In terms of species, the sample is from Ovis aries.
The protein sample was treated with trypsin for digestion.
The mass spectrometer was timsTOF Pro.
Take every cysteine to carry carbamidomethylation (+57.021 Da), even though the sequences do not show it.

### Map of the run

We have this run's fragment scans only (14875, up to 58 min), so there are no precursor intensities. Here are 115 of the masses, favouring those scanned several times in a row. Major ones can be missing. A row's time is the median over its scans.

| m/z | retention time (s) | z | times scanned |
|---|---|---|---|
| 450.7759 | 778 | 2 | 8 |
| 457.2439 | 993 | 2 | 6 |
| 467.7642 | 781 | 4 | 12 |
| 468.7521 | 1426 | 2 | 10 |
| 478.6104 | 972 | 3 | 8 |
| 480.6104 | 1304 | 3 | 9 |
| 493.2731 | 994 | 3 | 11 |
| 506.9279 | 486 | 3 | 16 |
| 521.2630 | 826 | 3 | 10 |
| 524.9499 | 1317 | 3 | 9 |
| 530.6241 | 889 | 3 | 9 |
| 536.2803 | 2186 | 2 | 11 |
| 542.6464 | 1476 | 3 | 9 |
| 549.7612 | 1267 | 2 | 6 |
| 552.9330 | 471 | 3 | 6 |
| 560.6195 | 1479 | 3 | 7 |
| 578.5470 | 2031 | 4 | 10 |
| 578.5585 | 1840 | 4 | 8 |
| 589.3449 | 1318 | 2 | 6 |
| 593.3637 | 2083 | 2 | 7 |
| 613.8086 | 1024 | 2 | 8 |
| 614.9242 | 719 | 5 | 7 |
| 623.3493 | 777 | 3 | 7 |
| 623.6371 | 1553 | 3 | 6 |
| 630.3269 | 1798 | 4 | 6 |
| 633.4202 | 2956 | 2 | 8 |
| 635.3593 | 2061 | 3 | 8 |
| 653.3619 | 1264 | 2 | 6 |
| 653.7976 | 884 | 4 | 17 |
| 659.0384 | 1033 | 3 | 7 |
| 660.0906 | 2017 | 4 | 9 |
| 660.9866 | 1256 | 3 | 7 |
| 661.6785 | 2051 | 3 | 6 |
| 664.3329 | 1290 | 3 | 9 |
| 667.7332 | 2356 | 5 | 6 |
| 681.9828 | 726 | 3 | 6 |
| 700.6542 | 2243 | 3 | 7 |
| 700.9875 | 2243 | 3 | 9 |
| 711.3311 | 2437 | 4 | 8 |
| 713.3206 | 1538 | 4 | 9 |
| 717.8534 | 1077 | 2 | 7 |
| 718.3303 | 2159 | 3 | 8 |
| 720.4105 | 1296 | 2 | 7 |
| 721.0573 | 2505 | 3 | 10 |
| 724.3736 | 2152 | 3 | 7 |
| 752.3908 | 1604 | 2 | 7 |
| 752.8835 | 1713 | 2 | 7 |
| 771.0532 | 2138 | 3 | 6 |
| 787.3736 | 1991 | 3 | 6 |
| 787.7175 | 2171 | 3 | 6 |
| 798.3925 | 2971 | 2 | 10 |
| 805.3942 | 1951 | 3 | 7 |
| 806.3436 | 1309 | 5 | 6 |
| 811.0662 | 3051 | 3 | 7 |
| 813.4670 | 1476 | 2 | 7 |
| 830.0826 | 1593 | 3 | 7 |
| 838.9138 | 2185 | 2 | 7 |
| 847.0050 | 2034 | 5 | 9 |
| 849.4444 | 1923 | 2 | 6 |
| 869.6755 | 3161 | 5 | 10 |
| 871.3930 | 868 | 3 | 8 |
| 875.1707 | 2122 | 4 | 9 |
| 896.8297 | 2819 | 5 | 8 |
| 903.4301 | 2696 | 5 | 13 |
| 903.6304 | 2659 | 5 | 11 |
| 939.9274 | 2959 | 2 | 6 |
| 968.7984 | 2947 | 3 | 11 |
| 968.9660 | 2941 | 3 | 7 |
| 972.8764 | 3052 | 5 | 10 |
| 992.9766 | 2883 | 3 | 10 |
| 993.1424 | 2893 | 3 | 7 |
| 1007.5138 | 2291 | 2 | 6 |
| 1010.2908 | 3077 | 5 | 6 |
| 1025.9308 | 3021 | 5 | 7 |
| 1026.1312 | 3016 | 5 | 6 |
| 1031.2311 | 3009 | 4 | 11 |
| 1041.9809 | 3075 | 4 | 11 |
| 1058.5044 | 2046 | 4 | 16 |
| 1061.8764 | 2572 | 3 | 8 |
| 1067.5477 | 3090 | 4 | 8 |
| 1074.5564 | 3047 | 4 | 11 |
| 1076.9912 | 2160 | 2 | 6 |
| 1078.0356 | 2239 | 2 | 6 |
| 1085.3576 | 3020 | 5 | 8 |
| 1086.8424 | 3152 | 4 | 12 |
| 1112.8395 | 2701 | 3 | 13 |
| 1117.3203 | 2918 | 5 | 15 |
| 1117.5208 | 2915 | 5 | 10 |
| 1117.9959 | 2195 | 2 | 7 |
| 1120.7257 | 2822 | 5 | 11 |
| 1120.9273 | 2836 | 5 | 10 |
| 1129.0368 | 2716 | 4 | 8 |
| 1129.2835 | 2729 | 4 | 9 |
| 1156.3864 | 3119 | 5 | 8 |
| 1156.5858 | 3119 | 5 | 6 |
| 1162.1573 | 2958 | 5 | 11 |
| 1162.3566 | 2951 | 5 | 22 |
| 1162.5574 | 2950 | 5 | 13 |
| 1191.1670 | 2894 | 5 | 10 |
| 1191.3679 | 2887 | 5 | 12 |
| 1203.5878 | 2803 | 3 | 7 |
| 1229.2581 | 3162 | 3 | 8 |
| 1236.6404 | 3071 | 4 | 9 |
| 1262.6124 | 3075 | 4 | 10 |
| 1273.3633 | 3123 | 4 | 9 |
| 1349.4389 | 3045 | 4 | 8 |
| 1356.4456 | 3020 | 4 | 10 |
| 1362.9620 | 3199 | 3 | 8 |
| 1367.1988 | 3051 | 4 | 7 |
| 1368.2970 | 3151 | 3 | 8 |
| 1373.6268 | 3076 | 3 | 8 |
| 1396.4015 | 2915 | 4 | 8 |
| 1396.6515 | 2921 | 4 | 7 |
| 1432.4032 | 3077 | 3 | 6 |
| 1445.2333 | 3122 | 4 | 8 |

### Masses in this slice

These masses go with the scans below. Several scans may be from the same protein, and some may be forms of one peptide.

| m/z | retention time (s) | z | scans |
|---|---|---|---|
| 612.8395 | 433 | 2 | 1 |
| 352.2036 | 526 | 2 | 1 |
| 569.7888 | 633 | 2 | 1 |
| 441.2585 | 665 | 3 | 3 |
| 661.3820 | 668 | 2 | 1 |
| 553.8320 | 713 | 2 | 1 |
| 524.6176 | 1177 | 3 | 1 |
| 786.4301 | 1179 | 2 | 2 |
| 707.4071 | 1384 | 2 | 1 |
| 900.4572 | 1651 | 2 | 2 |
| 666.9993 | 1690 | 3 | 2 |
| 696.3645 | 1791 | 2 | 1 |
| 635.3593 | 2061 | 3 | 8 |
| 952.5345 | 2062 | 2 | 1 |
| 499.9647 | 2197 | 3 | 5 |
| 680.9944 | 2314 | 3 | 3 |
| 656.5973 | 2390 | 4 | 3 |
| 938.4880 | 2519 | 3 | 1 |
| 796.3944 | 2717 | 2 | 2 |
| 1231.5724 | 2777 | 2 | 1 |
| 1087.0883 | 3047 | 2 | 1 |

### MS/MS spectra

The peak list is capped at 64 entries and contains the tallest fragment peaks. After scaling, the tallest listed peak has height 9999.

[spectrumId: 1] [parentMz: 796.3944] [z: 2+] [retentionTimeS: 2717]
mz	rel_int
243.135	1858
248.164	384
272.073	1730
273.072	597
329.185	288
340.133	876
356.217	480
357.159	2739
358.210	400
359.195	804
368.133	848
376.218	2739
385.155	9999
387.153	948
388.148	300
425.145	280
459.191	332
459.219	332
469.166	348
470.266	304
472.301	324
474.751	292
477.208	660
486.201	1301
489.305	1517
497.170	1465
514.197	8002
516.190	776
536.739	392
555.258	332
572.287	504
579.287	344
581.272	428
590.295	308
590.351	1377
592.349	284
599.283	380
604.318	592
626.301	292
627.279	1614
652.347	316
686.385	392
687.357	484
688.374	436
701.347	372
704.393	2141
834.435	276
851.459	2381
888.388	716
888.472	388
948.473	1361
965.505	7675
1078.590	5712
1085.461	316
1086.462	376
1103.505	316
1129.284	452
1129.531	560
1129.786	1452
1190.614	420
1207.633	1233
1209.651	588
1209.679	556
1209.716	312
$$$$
Suggested sequence: no confident match

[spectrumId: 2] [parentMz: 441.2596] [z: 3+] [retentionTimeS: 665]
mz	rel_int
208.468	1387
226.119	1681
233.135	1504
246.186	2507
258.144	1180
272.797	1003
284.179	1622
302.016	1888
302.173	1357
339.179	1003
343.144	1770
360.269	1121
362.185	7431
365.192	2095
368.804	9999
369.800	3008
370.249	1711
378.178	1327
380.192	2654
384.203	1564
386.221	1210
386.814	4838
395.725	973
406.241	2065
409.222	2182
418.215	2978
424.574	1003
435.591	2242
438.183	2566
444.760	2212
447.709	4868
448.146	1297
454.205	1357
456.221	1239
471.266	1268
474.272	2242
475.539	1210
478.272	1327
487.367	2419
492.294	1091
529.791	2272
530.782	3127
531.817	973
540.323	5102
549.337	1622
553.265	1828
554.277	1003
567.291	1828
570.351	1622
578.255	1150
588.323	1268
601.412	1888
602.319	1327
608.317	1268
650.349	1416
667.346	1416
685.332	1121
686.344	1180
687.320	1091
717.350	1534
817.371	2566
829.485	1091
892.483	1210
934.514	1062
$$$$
Suggested sequence: ELHLNNNKLVK (0.99)
Marked peaks:
y2: 246.186
b3-H2O: 362.185
b3: 380.192
b7(2+): 418.215
parent-NH3(3+): 435.591
internal LNNN: 456.221
y4: 487.367
b9-H2O(2+): 529.791
y9-NH3(2+): 531.817
y9(2+): 540.323
b10(2+): 588.323
y5: 601.412
y7: 829.485

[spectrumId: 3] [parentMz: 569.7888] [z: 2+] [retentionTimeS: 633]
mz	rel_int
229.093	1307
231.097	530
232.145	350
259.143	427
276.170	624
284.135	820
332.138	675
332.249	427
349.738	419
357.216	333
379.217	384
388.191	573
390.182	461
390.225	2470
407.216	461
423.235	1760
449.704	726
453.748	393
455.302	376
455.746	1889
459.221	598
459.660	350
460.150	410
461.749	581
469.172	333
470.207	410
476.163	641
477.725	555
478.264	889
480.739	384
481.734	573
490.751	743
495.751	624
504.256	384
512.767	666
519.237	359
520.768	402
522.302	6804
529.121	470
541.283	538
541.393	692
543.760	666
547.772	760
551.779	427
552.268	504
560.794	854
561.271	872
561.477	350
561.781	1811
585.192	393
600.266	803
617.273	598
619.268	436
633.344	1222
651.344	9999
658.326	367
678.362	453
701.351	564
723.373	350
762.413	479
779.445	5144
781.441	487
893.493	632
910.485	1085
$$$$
Suggested sequence: GGNMKEVFTR (0.99)
Marked peaks:
b3: 229.093
y2-NH3: 259.143
y2: 276.170
internal KEV: 357.216
y6(2+): 390.225
y3: 423.235
y7(2+): 455.746
y8-NH3(2+): 504.256
y8(2+): 512.767
y4: 522.302
y9(2+): 541.283
parent-NH3(2+): 561.271
b6: 617.273
y5-H2O: 633.344
y5: 651.344
y6-NH3: 762.413
y6: 779.445
y7: 910.485

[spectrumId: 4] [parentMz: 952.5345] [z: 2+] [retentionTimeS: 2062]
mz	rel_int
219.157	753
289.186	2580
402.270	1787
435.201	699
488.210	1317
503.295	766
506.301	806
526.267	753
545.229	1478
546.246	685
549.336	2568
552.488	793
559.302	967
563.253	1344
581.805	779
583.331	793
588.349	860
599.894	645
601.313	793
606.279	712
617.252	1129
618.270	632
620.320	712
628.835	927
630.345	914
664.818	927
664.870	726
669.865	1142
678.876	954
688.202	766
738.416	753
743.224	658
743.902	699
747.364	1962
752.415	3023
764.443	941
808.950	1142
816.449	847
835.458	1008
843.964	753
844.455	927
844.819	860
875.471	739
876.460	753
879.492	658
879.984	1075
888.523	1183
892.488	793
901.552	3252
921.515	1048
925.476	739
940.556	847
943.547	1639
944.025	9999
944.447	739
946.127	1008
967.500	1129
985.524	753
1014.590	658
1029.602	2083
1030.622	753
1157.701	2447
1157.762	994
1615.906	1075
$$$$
Suggested sequence: QTFGEAIKQPGVVFIAAK (0.99)
Marked peaks:
y3: 289.186
y4: 402.270
b5-H2O: 545.229
y5: 549.336
b5: 563.253
b6-NH3: 617.252
b12-NH3(2+): 620.320
b12(2+): 628.835
b13-NH3(2+): 669.865
b7: 747.364
y15(2+): 764.443
b16-NH3(2+): 835.458
b16(2+): 843.964
b8: 875.471
b17(2+): 879.492
y17-NH3(2+): 879.984
y17(2+): 888.523
y9: 901.552
parent-H2O(2+): 943.547
parent-NH3(2+): 944.025
b9-H2O: 985.524
y10: 1029.602
y11: 1157.701
b15: 1615.906

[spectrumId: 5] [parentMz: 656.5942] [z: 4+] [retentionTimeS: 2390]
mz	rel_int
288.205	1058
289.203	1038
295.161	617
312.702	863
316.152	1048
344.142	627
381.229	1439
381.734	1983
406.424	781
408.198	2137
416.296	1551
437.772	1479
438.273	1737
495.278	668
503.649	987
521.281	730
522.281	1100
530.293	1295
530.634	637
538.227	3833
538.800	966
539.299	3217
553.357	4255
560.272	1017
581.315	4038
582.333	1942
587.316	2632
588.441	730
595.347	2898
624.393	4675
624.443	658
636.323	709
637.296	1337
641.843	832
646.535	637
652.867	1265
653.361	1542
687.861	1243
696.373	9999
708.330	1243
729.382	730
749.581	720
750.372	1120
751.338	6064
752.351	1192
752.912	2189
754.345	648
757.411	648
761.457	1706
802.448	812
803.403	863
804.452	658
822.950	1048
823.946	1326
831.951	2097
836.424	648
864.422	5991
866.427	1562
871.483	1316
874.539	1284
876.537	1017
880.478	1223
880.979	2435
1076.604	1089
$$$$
Suggested sequence: no reliable match

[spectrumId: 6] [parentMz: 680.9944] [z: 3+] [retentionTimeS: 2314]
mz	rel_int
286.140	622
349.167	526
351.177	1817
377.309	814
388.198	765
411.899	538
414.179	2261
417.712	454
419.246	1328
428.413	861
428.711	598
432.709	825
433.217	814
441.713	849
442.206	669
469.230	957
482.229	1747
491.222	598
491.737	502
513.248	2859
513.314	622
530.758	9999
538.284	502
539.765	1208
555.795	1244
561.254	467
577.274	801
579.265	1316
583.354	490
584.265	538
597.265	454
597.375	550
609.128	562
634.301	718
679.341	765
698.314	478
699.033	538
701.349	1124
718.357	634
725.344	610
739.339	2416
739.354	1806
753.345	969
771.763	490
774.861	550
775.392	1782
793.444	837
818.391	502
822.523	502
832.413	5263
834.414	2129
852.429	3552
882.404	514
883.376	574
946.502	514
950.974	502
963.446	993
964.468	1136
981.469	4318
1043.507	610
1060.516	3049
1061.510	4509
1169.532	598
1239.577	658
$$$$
Suggested sequence: FHEVPELEPMGPVCPFR (0.99)
Marked peaks:
y6(2+): 388.198
b3: 414.179
b7-H2O(2+): 417.712
y3: 419.246
internal PELE: 469.230
y8(2+): 482.229
b4: 513.248
y9(2+): 530.758
b9(2+): 539.765
y4: 579.265
b6: 739.339
y6: 775.392
y7: 832.413
b7-H2O: 834.414
b7: 852.429
y8: 963.446
b8: 981.469
y9: 1060.516

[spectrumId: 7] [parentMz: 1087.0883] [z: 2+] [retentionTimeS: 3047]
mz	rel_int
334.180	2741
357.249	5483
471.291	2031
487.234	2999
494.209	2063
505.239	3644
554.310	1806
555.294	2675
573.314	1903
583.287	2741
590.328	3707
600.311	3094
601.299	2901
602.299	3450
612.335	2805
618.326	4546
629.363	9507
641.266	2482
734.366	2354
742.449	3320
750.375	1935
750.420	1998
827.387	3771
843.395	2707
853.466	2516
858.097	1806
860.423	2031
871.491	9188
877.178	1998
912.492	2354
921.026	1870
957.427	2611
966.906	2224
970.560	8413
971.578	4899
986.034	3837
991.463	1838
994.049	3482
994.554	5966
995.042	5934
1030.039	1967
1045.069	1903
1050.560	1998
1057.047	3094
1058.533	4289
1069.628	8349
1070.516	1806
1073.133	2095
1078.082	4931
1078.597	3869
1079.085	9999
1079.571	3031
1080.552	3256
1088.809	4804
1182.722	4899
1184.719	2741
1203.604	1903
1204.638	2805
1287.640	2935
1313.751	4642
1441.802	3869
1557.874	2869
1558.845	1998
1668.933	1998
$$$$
Suggested sequence: SVFNGLNQMIVVELGTNPLK (0.99)
Marked peaks:
b3: 334.180
y3: 357.249
y4: 471.291
b5-H2O: 487.234
b5: 505.239
a6: 590.328
b6-H2O: 600.311
b6-NH3: 601.299
y6-NH3: 612.335
b6: 618.326
y6: 629.363
y7: 742.449
b8-NH3: 843.395
y8-H2O: 853.466
b8: 860.423
y8: 871.491
y9: 970.560
b9: 991.463
y18(2+): 994.049
y18(2+)+i: 994.554
y10: 1069.628
parent-H2O(2+): 1078.082
y11: 1182.722
b11: 1203.604
y12: 1313.751
y13: 1441.802
y15: 1668.933

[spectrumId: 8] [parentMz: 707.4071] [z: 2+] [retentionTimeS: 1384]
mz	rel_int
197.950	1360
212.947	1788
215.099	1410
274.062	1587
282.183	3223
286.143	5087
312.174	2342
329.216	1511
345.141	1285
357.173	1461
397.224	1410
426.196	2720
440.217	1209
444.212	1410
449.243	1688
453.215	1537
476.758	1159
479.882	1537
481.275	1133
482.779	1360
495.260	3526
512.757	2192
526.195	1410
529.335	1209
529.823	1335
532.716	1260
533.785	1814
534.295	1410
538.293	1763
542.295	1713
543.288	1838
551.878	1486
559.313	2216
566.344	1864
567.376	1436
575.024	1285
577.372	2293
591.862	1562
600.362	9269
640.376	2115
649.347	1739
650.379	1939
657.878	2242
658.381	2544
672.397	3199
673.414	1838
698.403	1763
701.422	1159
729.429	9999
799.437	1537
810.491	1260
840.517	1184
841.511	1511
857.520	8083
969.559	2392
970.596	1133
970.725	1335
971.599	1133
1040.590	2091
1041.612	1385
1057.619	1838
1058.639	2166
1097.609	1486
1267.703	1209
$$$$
Suggested sequence: VDAASLKGLNNLAK (0.99)
Marked peaks:
b2: 215.099
b3: 286.143
internal SLK: 329.216
internal DAAS: 345.141
b4: 357.173
b5-H2O: 426.196
b5: 444.212
b10-NH3(2+): 476.758
b11-NH3(2+): 533.785
b11(2+): 542.295
y5: 559.313
y12(2+): 600.362
y13-NH3(2+): 649.347
y13(2+): 657.878
y13(2+)+i: 658.381
y6: 672.397
parent-H2O(2+): 698.403
y7: 729.429
y8: 857.520
y9: 970.596
y9+i: 971.599
y10-NH3: 1040.590
y10: 1057.619
b13: 1267.703

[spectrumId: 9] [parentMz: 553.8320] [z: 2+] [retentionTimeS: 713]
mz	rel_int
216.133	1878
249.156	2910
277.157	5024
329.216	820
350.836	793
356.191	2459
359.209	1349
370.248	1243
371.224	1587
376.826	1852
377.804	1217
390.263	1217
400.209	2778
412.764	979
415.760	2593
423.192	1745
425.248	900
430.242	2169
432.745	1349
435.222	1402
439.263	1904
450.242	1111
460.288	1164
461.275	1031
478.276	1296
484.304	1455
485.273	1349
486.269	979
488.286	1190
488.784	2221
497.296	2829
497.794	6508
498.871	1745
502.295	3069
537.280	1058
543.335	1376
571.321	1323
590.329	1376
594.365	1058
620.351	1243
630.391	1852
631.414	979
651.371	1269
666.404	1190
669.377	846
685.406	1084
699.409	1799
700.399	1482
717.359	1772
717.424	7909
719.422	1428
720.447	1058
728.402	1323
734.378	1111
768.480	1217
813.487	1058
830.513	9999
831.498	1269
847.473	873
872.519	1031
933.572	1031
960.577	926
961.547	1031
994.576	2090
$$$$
Suggested sequence: LYLSKNQLK (0.99)
Marked peaks:
a2: 249.156
b2: 277.157
y3-H2O: 370.248
y3-NH3: 371.224
y7(2+): 415.760
y4-NH3: 485.273
y8-H2O(2+): 488.286
y8-NH3(2+): 488.784
y8(2+): 497.296
y4: 502.295
y5: 630.391
y6-H2O: 699.409
y6-NH3: 700.399
y6: 717.424
b6: 719.422
y7-NH3: 813.487
y7: 830.513
b7: 847.473

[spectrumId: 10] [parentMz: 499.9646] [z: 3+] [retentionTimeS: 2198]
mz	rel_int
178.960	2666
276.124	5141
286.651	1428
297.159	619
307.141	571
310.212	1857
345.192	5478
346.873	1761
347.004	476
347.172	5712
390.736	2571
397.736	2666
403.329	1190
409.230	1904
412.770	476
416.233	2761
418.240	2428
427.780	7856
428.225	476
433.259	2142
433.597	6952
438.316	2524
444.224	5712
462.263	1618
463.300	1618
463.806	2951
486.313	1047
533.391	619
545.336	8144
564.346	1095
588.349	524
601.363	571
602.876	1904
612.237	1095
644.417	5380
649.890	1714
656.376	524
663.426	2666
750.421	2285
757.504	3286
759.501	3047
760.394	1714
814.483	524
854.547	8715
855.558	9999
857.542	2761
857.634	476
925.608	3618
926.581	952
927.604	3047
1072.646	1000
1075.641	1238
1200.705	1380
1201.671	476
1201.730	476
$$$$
Suggested sequence: ISPGAFAPLVKLER (0.99)
Marked peaks:
internal PLV: 310.212
internal GAFA: 347.172
y7(2+): 427.780
y12(3+): 433.259
internal PGAFA: 444.224
y8(2+): 463.300
y4: 545.336
y5: 644.417
y6: 757.504
y7: 854.547
y9: 1072.646
y11: 1200.705

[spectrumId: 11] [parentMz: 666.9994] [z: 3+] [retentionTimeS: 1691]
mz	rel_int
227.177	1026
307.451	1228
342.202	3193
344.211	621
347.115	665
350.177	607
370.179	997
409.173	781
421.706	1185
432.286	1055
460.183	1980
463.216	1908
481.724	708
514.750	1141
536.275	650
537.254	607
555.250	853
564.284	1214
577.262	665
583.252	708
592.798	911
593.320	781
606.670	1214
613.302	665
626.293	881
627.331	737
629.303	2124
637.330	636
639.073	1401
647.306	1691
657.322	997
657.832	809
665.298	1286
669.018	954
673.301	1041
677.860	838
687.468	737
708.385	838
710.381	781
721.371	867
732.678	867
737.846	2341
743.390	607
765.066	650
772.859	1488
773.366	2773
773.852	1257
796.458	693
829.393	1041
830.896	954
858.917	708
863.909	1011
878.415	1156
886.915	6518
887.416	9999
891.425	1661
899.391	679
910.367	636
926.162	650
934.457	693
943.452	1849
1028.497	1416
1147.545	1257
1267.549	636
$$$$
Suggested sequence: LLDIACWVHHKYNSDK (0.99)
Marked peaks:
b2: 227.177
b3: 342.202
internal DIAC: 460.183
y4: 463.216
y8(2+): 514.750
y9(2+): 564.284
y15(3+): 629.303
y10(2+): 657.322
y12(2+): 772.859
y12(2+)+i: 773.366
y13(2+): 829.393
y14(2+): 886.915
y14(2+)+i: 887.416
y7: 891.425
y15-H2O(2+): 934.457
y15(2+): 943.452
y8: 1028.497

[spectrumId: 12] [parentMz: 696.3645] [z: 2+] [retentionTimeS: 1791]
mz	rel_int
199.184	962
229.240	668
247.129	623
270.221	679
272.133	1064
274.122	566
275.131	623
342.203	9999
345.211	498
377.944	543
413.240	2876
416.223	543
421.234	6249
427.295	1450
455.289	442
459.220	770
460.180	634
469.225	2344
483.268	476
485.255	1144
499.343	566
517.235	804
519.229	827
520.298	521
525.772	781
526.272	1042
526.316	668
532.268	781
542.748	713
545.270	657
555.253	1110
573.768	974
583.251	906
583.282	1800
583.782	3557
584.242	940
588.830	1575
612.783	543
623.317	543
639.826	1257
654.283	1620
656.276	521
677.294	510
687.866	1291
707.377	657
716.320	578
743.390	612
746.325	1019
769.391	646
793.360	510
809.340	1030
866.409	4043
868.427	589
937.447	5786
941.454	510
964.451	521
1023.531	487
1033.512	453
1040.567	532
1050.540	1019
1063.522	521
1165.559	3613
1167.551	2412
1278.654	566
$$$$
Compared with scan 11, the neutral mass is about 607.26 Da lighter. Shared peaks include that scan's b3. Shifted by that mass, divided by the ion's charge: scan 11's y8 to 421.234 (y3 here), y12(2+) to 469.225 (y7(2+) here), y13(2+) to 525.772 (y8(2+) here), y14(2+) to 583.282 (y9(2+) here), y15(2+) to 639.826 (y10(2+) here).
Suggested sequence: LLDIACWVHHK (0.99)
Marked peaks:
a2: 199.184
b3: 342.203
internal LDIA: 413.240
y3: 421.234
a4: 427.295
b4: 455.289
y7(2+): 469.225
y4: 520.298
y8(2+): 525.772
b5: 526.316
y9(2+): 583.282
b10(2+): 623.317
y10(2+): 639.826
parent-NH3(2+): 687.866
y6: 866.409
y7: 937.447
y8-NH3: 1033.512
y8: 1050.540
y9: 1165.559
y10: 1278.654

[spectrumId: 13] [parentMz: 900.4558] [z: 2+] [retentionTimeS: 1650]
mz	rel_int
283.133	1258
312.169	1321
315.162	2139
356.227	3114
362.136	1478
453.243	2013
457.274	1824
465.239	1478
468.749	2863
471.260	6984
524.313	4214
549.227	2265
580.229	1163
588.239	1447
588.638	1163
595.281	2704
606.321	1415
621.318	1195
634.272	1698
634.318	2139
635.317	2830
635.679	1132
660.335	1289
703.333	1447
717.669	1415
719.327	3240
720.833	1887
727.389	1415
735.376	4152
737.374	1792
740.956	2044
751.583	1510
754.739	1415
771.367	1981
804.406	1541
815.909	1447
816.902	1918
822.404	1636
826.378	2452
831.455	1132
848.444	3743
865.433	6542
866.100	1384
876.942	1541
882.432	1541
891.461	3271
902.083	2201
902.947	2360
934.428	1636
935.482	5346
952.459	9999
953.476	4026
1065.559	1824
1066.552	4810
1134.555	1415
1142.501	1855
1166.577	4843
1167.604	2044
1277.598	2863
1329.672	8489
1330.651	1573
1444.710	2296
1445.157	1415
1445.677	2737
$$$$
Suggested sequence: LGGKDYTLSPEDYTLK (0.90)
Marked peaks:
b4: 356.227
b5-H2O: 453.243
internal YTLS: 465.239
b5: 471.260
y4: 524.313
y5-H2O: 621.318
b6: 634.318
internal PEDYTL: 719.327
b7: 735.376
b8: 848.444
y7: 865.433
parent-H2O(2+): 891.461
b9: 935.482
y8: 952.459
y9: 1065.559
y10: 1166.577
y11: 1329.672
y12: 1444.710

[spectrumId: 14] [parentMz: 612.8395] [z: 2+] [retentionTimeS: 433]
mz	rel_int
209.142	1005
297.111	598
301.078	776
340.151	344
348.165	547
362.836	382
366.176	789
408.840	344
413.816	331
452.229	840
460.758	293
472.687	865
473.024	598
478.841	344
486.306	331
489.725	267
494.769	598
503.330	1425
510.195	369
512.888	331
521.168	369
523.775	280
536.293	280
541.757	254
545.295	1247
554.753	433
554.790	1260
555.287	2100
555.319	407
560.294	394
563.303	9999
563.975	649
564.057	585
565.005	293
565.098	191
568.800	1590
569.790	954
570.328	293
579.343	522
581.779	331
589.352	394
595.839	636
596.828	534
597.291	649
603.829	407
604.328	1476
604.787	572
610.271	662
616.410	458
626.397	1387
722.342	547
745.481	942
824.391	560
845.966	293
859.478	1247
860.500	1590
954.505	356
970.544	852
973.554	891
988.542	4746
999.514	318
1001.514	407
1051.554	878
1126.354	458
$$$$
Suggested sequence: VHENEITKVR (0.99)
Marked peaks:
a2: 209.142
b3-H2O: 348.165
b3: 366.176
y4-NH3: 486.306
y8(2+): 494.769
y4: 503.330
internal HENE: 510.195
y9-NH3(2+): 554.790
y9(2+): 563.303
parent-H2O(2+): 603.829
parent-NH3(2+): 604.328
y5: 616.410
b6: 722.342
y8: 988.542

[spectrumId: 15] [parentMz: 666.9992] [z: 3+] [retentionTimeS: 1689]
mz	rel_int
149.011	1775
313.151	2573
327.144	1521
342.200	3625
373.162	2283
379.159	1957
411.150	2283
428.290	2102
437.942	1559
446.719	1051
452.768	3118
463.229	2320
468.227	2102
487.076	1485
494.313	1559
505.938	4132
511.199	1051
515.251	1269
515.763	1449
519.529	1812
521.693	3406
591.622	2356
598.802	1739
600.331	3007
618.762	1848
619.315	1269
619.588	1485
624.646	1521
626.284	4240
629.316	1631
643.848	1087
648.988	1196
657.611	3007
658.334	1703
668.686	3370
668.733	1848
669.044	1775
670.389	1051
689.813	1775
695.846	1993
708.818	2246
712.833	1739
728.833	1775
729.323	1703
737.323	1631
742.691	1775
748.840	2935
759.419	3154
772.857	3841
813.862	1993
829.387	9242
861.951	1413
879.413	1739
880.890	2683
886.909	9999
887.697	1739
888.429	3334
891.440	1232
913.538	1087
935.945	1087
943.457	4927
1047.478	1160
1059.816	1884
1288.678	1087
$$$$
The same precursor as scan 11 and at about the same time. Shared peaks include scan 11's b3, y7, y12(2+), y13(2+), y14(2+) and y15(2+).
Suggested sequence: LLDIACWVHHKYNSDK (0.90)
Marked peaks:
b3: 342.200
y5: 626.284
y11-NH3(2+): 728.833
y12(2+): 772.857
y13(2+): 829.387
y14(2+): 886.909
y7: 891.440
y15(2+): 943.457

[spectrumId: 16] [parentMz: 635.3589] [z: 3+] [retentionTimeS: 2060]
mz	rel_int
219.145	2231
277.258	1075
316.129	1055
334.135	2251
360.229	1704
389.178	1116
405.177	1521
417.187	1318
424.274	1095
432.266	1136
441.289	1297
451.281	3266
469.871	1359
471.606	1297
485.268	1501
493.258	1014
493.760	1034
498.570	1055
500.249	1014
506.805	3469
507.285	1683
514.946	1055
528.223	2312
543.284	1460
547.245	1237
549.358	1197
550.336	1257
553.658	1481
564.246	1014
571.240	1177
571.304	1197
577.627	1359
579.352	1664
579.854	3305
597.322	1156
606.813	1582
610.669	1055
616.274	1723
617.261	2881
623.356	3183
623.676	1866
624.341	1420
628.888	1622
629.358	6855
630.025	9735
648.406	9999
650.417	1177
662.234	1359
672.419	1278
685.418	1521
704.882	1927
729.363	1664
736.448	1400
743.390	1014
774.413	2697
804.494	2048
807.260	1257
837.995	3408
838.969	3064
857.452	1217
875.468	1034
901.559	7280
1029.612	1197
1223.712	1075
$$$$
Same neutral mass as scan 4, at another charge and at about the same time. Recurring here: that scan's b8, y9 and y10.
Suggested sequence: QTFGEAIKQPGVVFIAAK (0.90)
Marked peaks:
internal VFI: 360.229
internal FGEA: 405.177
y9(2+): 451.281
b9-H2O(2+): 493.258
b9-NH3(2+): 493.760
y10-NH3(2+): 506.805
y11(2+): 579.352
b6-H2O: 616.274
b6-NH3: 617.261
parent-H2O(3+): 629.358
y6: 648.406
b7-H2O: 729.363
b14-NH3(2+): 743.390
y8: 804.494
y16(2+): 837.995
b8-H2O: 857.452
b8: 875.468
y9: 901.559
y10: 1029.612

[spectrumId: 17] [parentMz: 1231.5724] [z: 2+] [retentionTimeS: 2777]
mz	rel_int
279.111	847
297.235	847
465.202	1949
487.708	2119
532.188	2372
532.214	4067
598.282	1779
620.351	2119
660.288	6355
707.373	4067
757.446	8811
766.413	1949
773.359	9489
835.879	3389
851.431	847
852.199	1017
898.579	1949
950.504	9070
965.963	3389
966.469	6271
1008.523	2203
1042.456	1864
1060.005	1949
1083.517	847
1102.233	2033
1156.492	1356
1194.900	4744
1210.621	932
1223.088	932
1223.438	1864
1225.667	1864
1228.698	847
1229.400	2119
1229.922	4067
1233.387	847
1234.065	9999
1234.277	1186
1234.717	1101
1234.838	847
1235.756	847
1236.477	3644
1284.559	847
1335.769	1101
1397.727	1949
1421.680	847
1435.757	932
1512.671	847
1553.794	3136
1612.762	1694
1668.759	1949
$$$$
Suggested sequence: [-17.0265]-QAYWQIHMDQLDVGSSLTVCK (0.99)
Marked peaks:
b4: 532.214
y5: 620.351
b5: 660.288
y6: 707.373
b6: 773.359
y8: 851.431
y9: 950.504
y17(2+): 965.963
y17(2+)+i: 966.469
b9: 1156.492
parent-NH3(2+): 1223.088
b10: 1284.559
y13: 1421.680
b12: 1512.671
b14: 1668.759

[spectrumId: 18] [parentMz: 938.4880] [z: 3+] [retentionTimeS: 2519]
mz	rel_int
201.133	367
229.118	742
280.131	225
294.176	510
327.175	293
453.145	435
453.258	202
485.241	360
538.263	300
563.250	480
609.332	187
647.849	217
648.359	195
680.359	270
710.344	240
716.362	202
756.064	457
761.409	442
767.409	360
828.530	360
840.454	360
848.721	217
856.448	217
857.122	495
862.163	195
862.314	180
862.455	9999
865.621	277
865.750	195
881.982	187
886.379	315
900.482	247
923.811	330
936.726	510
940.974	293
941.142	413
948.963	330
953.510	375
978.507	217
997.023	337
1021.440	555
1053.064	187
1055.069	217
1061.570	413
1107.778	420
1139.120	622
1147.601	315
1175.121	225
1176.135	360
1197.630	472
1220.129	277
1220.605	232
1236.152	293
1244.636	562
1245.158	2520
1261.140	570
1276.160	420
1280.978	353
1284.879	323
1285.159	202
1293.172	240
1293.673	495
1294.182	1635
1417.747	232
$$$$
Suggested sequence: DLPPDTALLDLQNNKITEIKDGDFK (0.90)
Marked peaks:
b2: 229.118
y2: 294.176
y5-H2O: 563.250
b7: 710.344
y13(2+): 761.409
y23(3+): 862.455
y15(2+): 881.982
b19(2+): 1053.064
y10-H2O: 1147.601
y22-NH3(2+): 1236.152
y22(2+): 1244.636
y23(2+): 1293.172
y23(2+)+i: 1293.673

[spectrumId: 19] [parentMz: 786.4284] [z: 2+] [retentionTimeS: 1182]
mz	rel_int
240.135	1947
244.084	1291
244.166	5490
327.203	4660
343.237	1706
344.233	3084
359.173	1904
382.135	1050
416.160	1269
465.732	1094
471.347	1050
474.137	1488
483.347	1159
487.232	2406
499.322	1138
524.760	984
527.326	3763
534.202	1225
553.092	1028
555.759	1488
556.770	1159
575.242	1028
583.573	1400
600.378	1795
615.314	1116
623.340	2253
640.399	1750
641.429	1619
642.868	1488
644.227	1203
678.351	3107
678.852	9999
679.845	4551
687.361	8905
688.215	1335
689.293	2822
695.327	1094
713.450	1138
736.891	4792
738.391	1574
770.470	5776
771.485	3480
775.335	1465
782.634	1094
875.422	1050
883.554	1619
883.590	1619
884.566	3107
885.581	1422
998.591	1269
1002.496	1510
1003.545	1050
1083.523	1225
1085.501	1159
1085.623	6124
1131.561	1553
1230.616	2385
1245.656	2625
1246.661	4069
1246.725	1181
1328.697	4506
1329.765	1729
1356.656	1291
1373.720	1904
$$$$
Suggested sequence: VVQCSDLGLEKVPK (0.99)
Marked peaks:
y2: 244.166
b3: 327.203
y3: 343.237
b4: 487.232
y5: 600.378
b11(2+): 615.314
y11(2+): 623.340
y12-H2O(2+): 678.351
y12-NH3(2+): 678.852
y12(2+): 687.361
b6: 689.293
y6: 713.450
y13(2+): 736.891
y7: 770.470
y8: 883.554
y9: 998.591
b10-H2O: 1083.523
y10: 1085.623
y11: 1245.656
b12: 1328.697
y12-NH3: 1356.656
y12: 1373.720

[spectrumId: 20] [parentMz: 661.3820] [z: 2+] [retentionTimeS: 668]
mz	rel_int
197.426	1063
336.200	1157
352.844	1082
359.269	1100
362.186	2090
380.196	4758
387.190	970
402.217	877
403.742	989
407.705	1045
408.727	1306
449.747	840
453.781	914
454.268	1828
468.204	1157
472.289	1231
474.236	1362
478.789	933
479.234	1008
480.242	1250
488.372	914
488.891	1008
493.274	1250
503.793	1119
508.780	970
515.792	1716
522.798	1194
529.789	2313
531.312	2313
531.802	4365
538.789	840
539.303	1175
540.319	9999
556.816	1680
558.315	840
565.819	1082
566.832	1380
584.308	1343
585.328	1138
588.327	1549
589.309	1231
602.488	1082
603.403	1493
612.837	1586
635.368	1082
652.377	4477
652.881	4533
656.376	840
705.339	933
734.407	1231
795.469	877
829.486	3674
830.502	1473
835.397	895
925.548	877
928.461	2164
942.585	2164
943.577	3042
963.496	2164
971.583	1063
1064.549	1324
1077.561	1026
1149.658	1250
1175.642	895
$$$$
The same neutral mass as scan 2, in a different charge state and at about the same time. Shared peaks include scan 2's b3, b10(2+), y7 and y9(2+).
Suggested sequence: ELHLNNNKLVK (0.99)
Marked peaks:
y3: 359.269
b3-H2O: 362.186
b3: 380.196
internal HLNN: 479.234
b4: 493.274
b9-H2O(2+): 529.789
y9-NH3(2+): 531.802
b9(2+): 538.789
y9(2+): 540.319
b10(2+): 588.327
b5-H2O: 589.309
parent-H2O(2+): 652.377
parent-NH3(2+): 652.881
y7: 829.486
b7: 835.397
y8-NH3: 925.548
y8: 942.585
b8: 963.496
b10: 1175.642

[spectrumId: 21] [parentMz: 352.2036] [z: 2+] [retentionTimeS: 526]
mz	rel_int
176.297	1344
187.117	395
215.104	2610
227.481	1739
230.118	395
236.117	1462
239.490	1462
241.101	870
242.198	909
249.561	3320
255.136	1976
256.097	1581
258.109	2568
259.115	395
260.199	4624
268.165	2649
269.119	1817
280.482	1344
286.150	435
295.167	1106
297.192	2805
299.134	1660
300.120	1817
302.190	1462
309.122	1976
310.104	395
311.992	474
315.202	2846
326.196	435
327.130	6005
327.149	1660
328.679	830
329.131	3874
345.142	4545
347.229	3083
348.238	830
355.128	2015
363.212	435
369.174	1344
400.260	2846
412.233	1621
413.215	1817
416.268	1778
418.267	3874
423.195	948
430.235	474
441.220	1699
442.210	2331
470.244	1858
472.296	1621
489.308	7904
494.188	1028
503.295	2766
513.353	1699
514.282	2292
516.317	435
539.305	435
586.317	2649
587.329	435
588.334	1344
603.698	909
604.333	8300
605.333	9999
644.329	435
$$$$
Suggested sequence: VDAASLK (0.99)
Marked peaks:
b2: 215.104
internal DAA: 258.109
y2: 260.199
internal DAAS: 345.142
y3: 347.229
y4-H2O: 400.260
y4: 418.267
y5: 489.308
y6-H2O: 586.317
y6: 604.333

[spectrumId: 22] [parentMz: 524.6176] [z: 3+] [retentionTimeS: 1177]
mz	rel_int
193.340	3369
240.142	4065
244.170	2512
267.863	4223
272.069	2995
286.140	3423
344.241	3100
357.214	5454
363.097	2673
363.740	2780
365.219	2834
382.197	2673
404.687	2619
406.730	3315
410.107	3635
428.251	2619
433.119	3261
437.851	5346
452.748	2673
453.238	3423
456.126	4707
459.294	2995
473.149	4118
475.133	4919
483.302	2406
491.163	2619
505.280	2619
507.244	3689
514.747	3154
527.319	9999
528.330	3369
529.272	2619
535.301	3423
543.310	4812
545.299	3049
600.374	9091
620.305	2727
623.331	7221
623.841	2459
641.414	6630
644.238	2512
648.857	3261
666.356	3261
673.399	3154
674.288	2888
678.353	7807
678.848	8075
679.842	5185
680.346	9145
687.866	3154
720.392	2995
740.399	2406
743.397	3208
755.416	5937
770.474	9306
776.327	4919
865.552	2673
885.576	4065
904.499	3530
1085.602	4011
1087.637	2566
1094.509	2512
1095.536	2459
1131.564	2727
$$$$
Same neutral mass as scan 19, at another charge and at about the same time. The peaks in common include scan 19's y2, y5, y7, y10 and y11(2+).
Suggested sequence: VVQCSDLGLEKVPK (0.90)
Marked peaks:
y2: 244.170
internal DLG: 286.140
internal EKV: 357.214
internal CSD: 363.097
internal GLEK: 428.251
y10(2+): 543.310
y5: 600.374
y11(2+): 623.331
y12-H2O(2+): 678.353
y12-NH3(2+): 678.848
y7: 770.474
y8-H2O: 865.552
y10: 1085.602

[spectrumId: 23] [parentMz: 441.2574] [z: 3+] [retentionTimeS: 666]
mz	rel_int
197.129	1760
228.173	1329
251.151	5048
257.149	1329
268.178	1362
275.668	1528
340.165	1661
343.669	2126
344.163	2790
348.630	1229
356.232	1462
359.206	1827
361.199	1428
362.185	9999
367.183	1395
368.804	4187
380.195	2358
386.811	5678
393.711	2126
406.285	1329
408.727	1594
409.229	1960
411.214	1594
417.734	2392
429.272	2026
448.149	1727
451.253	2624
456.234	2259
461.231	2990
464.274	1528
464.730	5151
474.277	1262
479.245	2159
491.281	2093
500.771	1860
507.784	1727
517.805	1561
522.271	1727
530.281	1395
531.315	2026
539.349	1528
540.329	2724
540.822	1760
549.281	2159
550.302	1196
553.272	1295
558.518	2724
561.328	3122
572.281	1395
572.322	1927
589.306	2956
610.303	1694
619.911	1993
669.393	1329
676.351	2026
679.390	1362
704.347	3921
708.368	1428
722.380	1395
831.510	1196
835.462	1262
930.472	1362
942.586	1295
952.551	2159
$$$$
Same neutral mass as scan 20, in a different charge state and at about the same time. Shared peaks include scan 20's b3, y8 and y9(2+).
Suggested sequence: ELHLNNNKLVK (0.60)
Marked peaks:
b3-H2O: 362.185
b3: 380.195
b9-NH3(2+): 530.281
y9(2+): 540.329
b5-H2O: 589.306
b6-NH3: 704.347
y8: 942.586

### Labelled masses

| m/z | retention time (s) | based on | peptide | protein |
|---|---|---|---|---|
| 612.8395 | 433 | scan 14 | VHENEITKVR | DCN |
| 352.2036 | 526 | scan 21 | VDAASLK | DCN |
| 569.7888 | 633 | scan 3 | GGNMKEVFTR | CKB |
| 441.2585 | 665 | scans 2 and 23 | ELHLNNNKLVK | DCN |
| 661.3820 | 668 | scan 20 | ELHLNNNKLVK | DCN |
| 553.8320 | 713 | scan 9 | LYLSKNQLK | DCN |
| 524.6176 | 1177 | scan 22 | VVQCSDLGLEKVPK | DCN |
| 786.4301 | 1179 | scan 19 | VVQCSDLGLEKVPK | DCN |
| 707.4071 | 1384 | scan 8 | VDAASLKGLNNLAK | DCN |
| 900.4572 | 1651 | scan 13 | LGGKDYTLSPEDYTLK | CTSD |
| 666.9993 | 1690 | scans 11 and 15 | LLDIACWVHHKYNSDK | CTSD |
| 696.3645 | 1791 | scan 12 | LLDIACWVHHK | CTSD |
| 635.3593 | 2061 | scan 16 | QTFGEAIKQPGVVFIAAK | CTSD |
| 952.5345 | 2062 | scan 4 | QTFGEAIKQPGVVFIAAK | CTSD |
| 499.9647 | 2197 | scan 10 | ISPGAFAPLVKLER | DCN |
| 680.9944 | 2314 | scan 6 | FHEVPELEPMGPVCPFR | DCN |
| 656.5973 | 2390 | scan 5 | not assigned | - |
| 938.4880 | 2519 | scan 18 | DLPPDTALLDLQNNKITEIKDGDFK | DCN |
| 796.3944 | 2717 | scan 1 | not assigned | - |
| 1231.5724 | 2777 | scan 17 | [-17.0265]-QAYWQIHMDQLDVGSSLTVCK | CTSD |
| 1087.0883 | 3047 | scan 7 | SVFNGLNQMIVVELGTNPLK | DCN |

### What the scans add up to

- Scans 2, 6, 7, 8, 9, 10, 14, 18, 19, 20, 21 and 22: 10 peptides of Decorin (DCN, Q9TTE2). These scans cover residues 42-58, 65-103, 121-143, 158-167, 169-188, 237-250 and 274-284 of its 360 residues. Scan 23 may belong here too.
- Scans 4, 11, 12, 13, 15, 16 and 17: 5 peptides of Cathepsin D (CTSD, A0AC11BC28). These scans cover residues 169-184, 232-249, 322-342 and 397-412 of its 467 residues.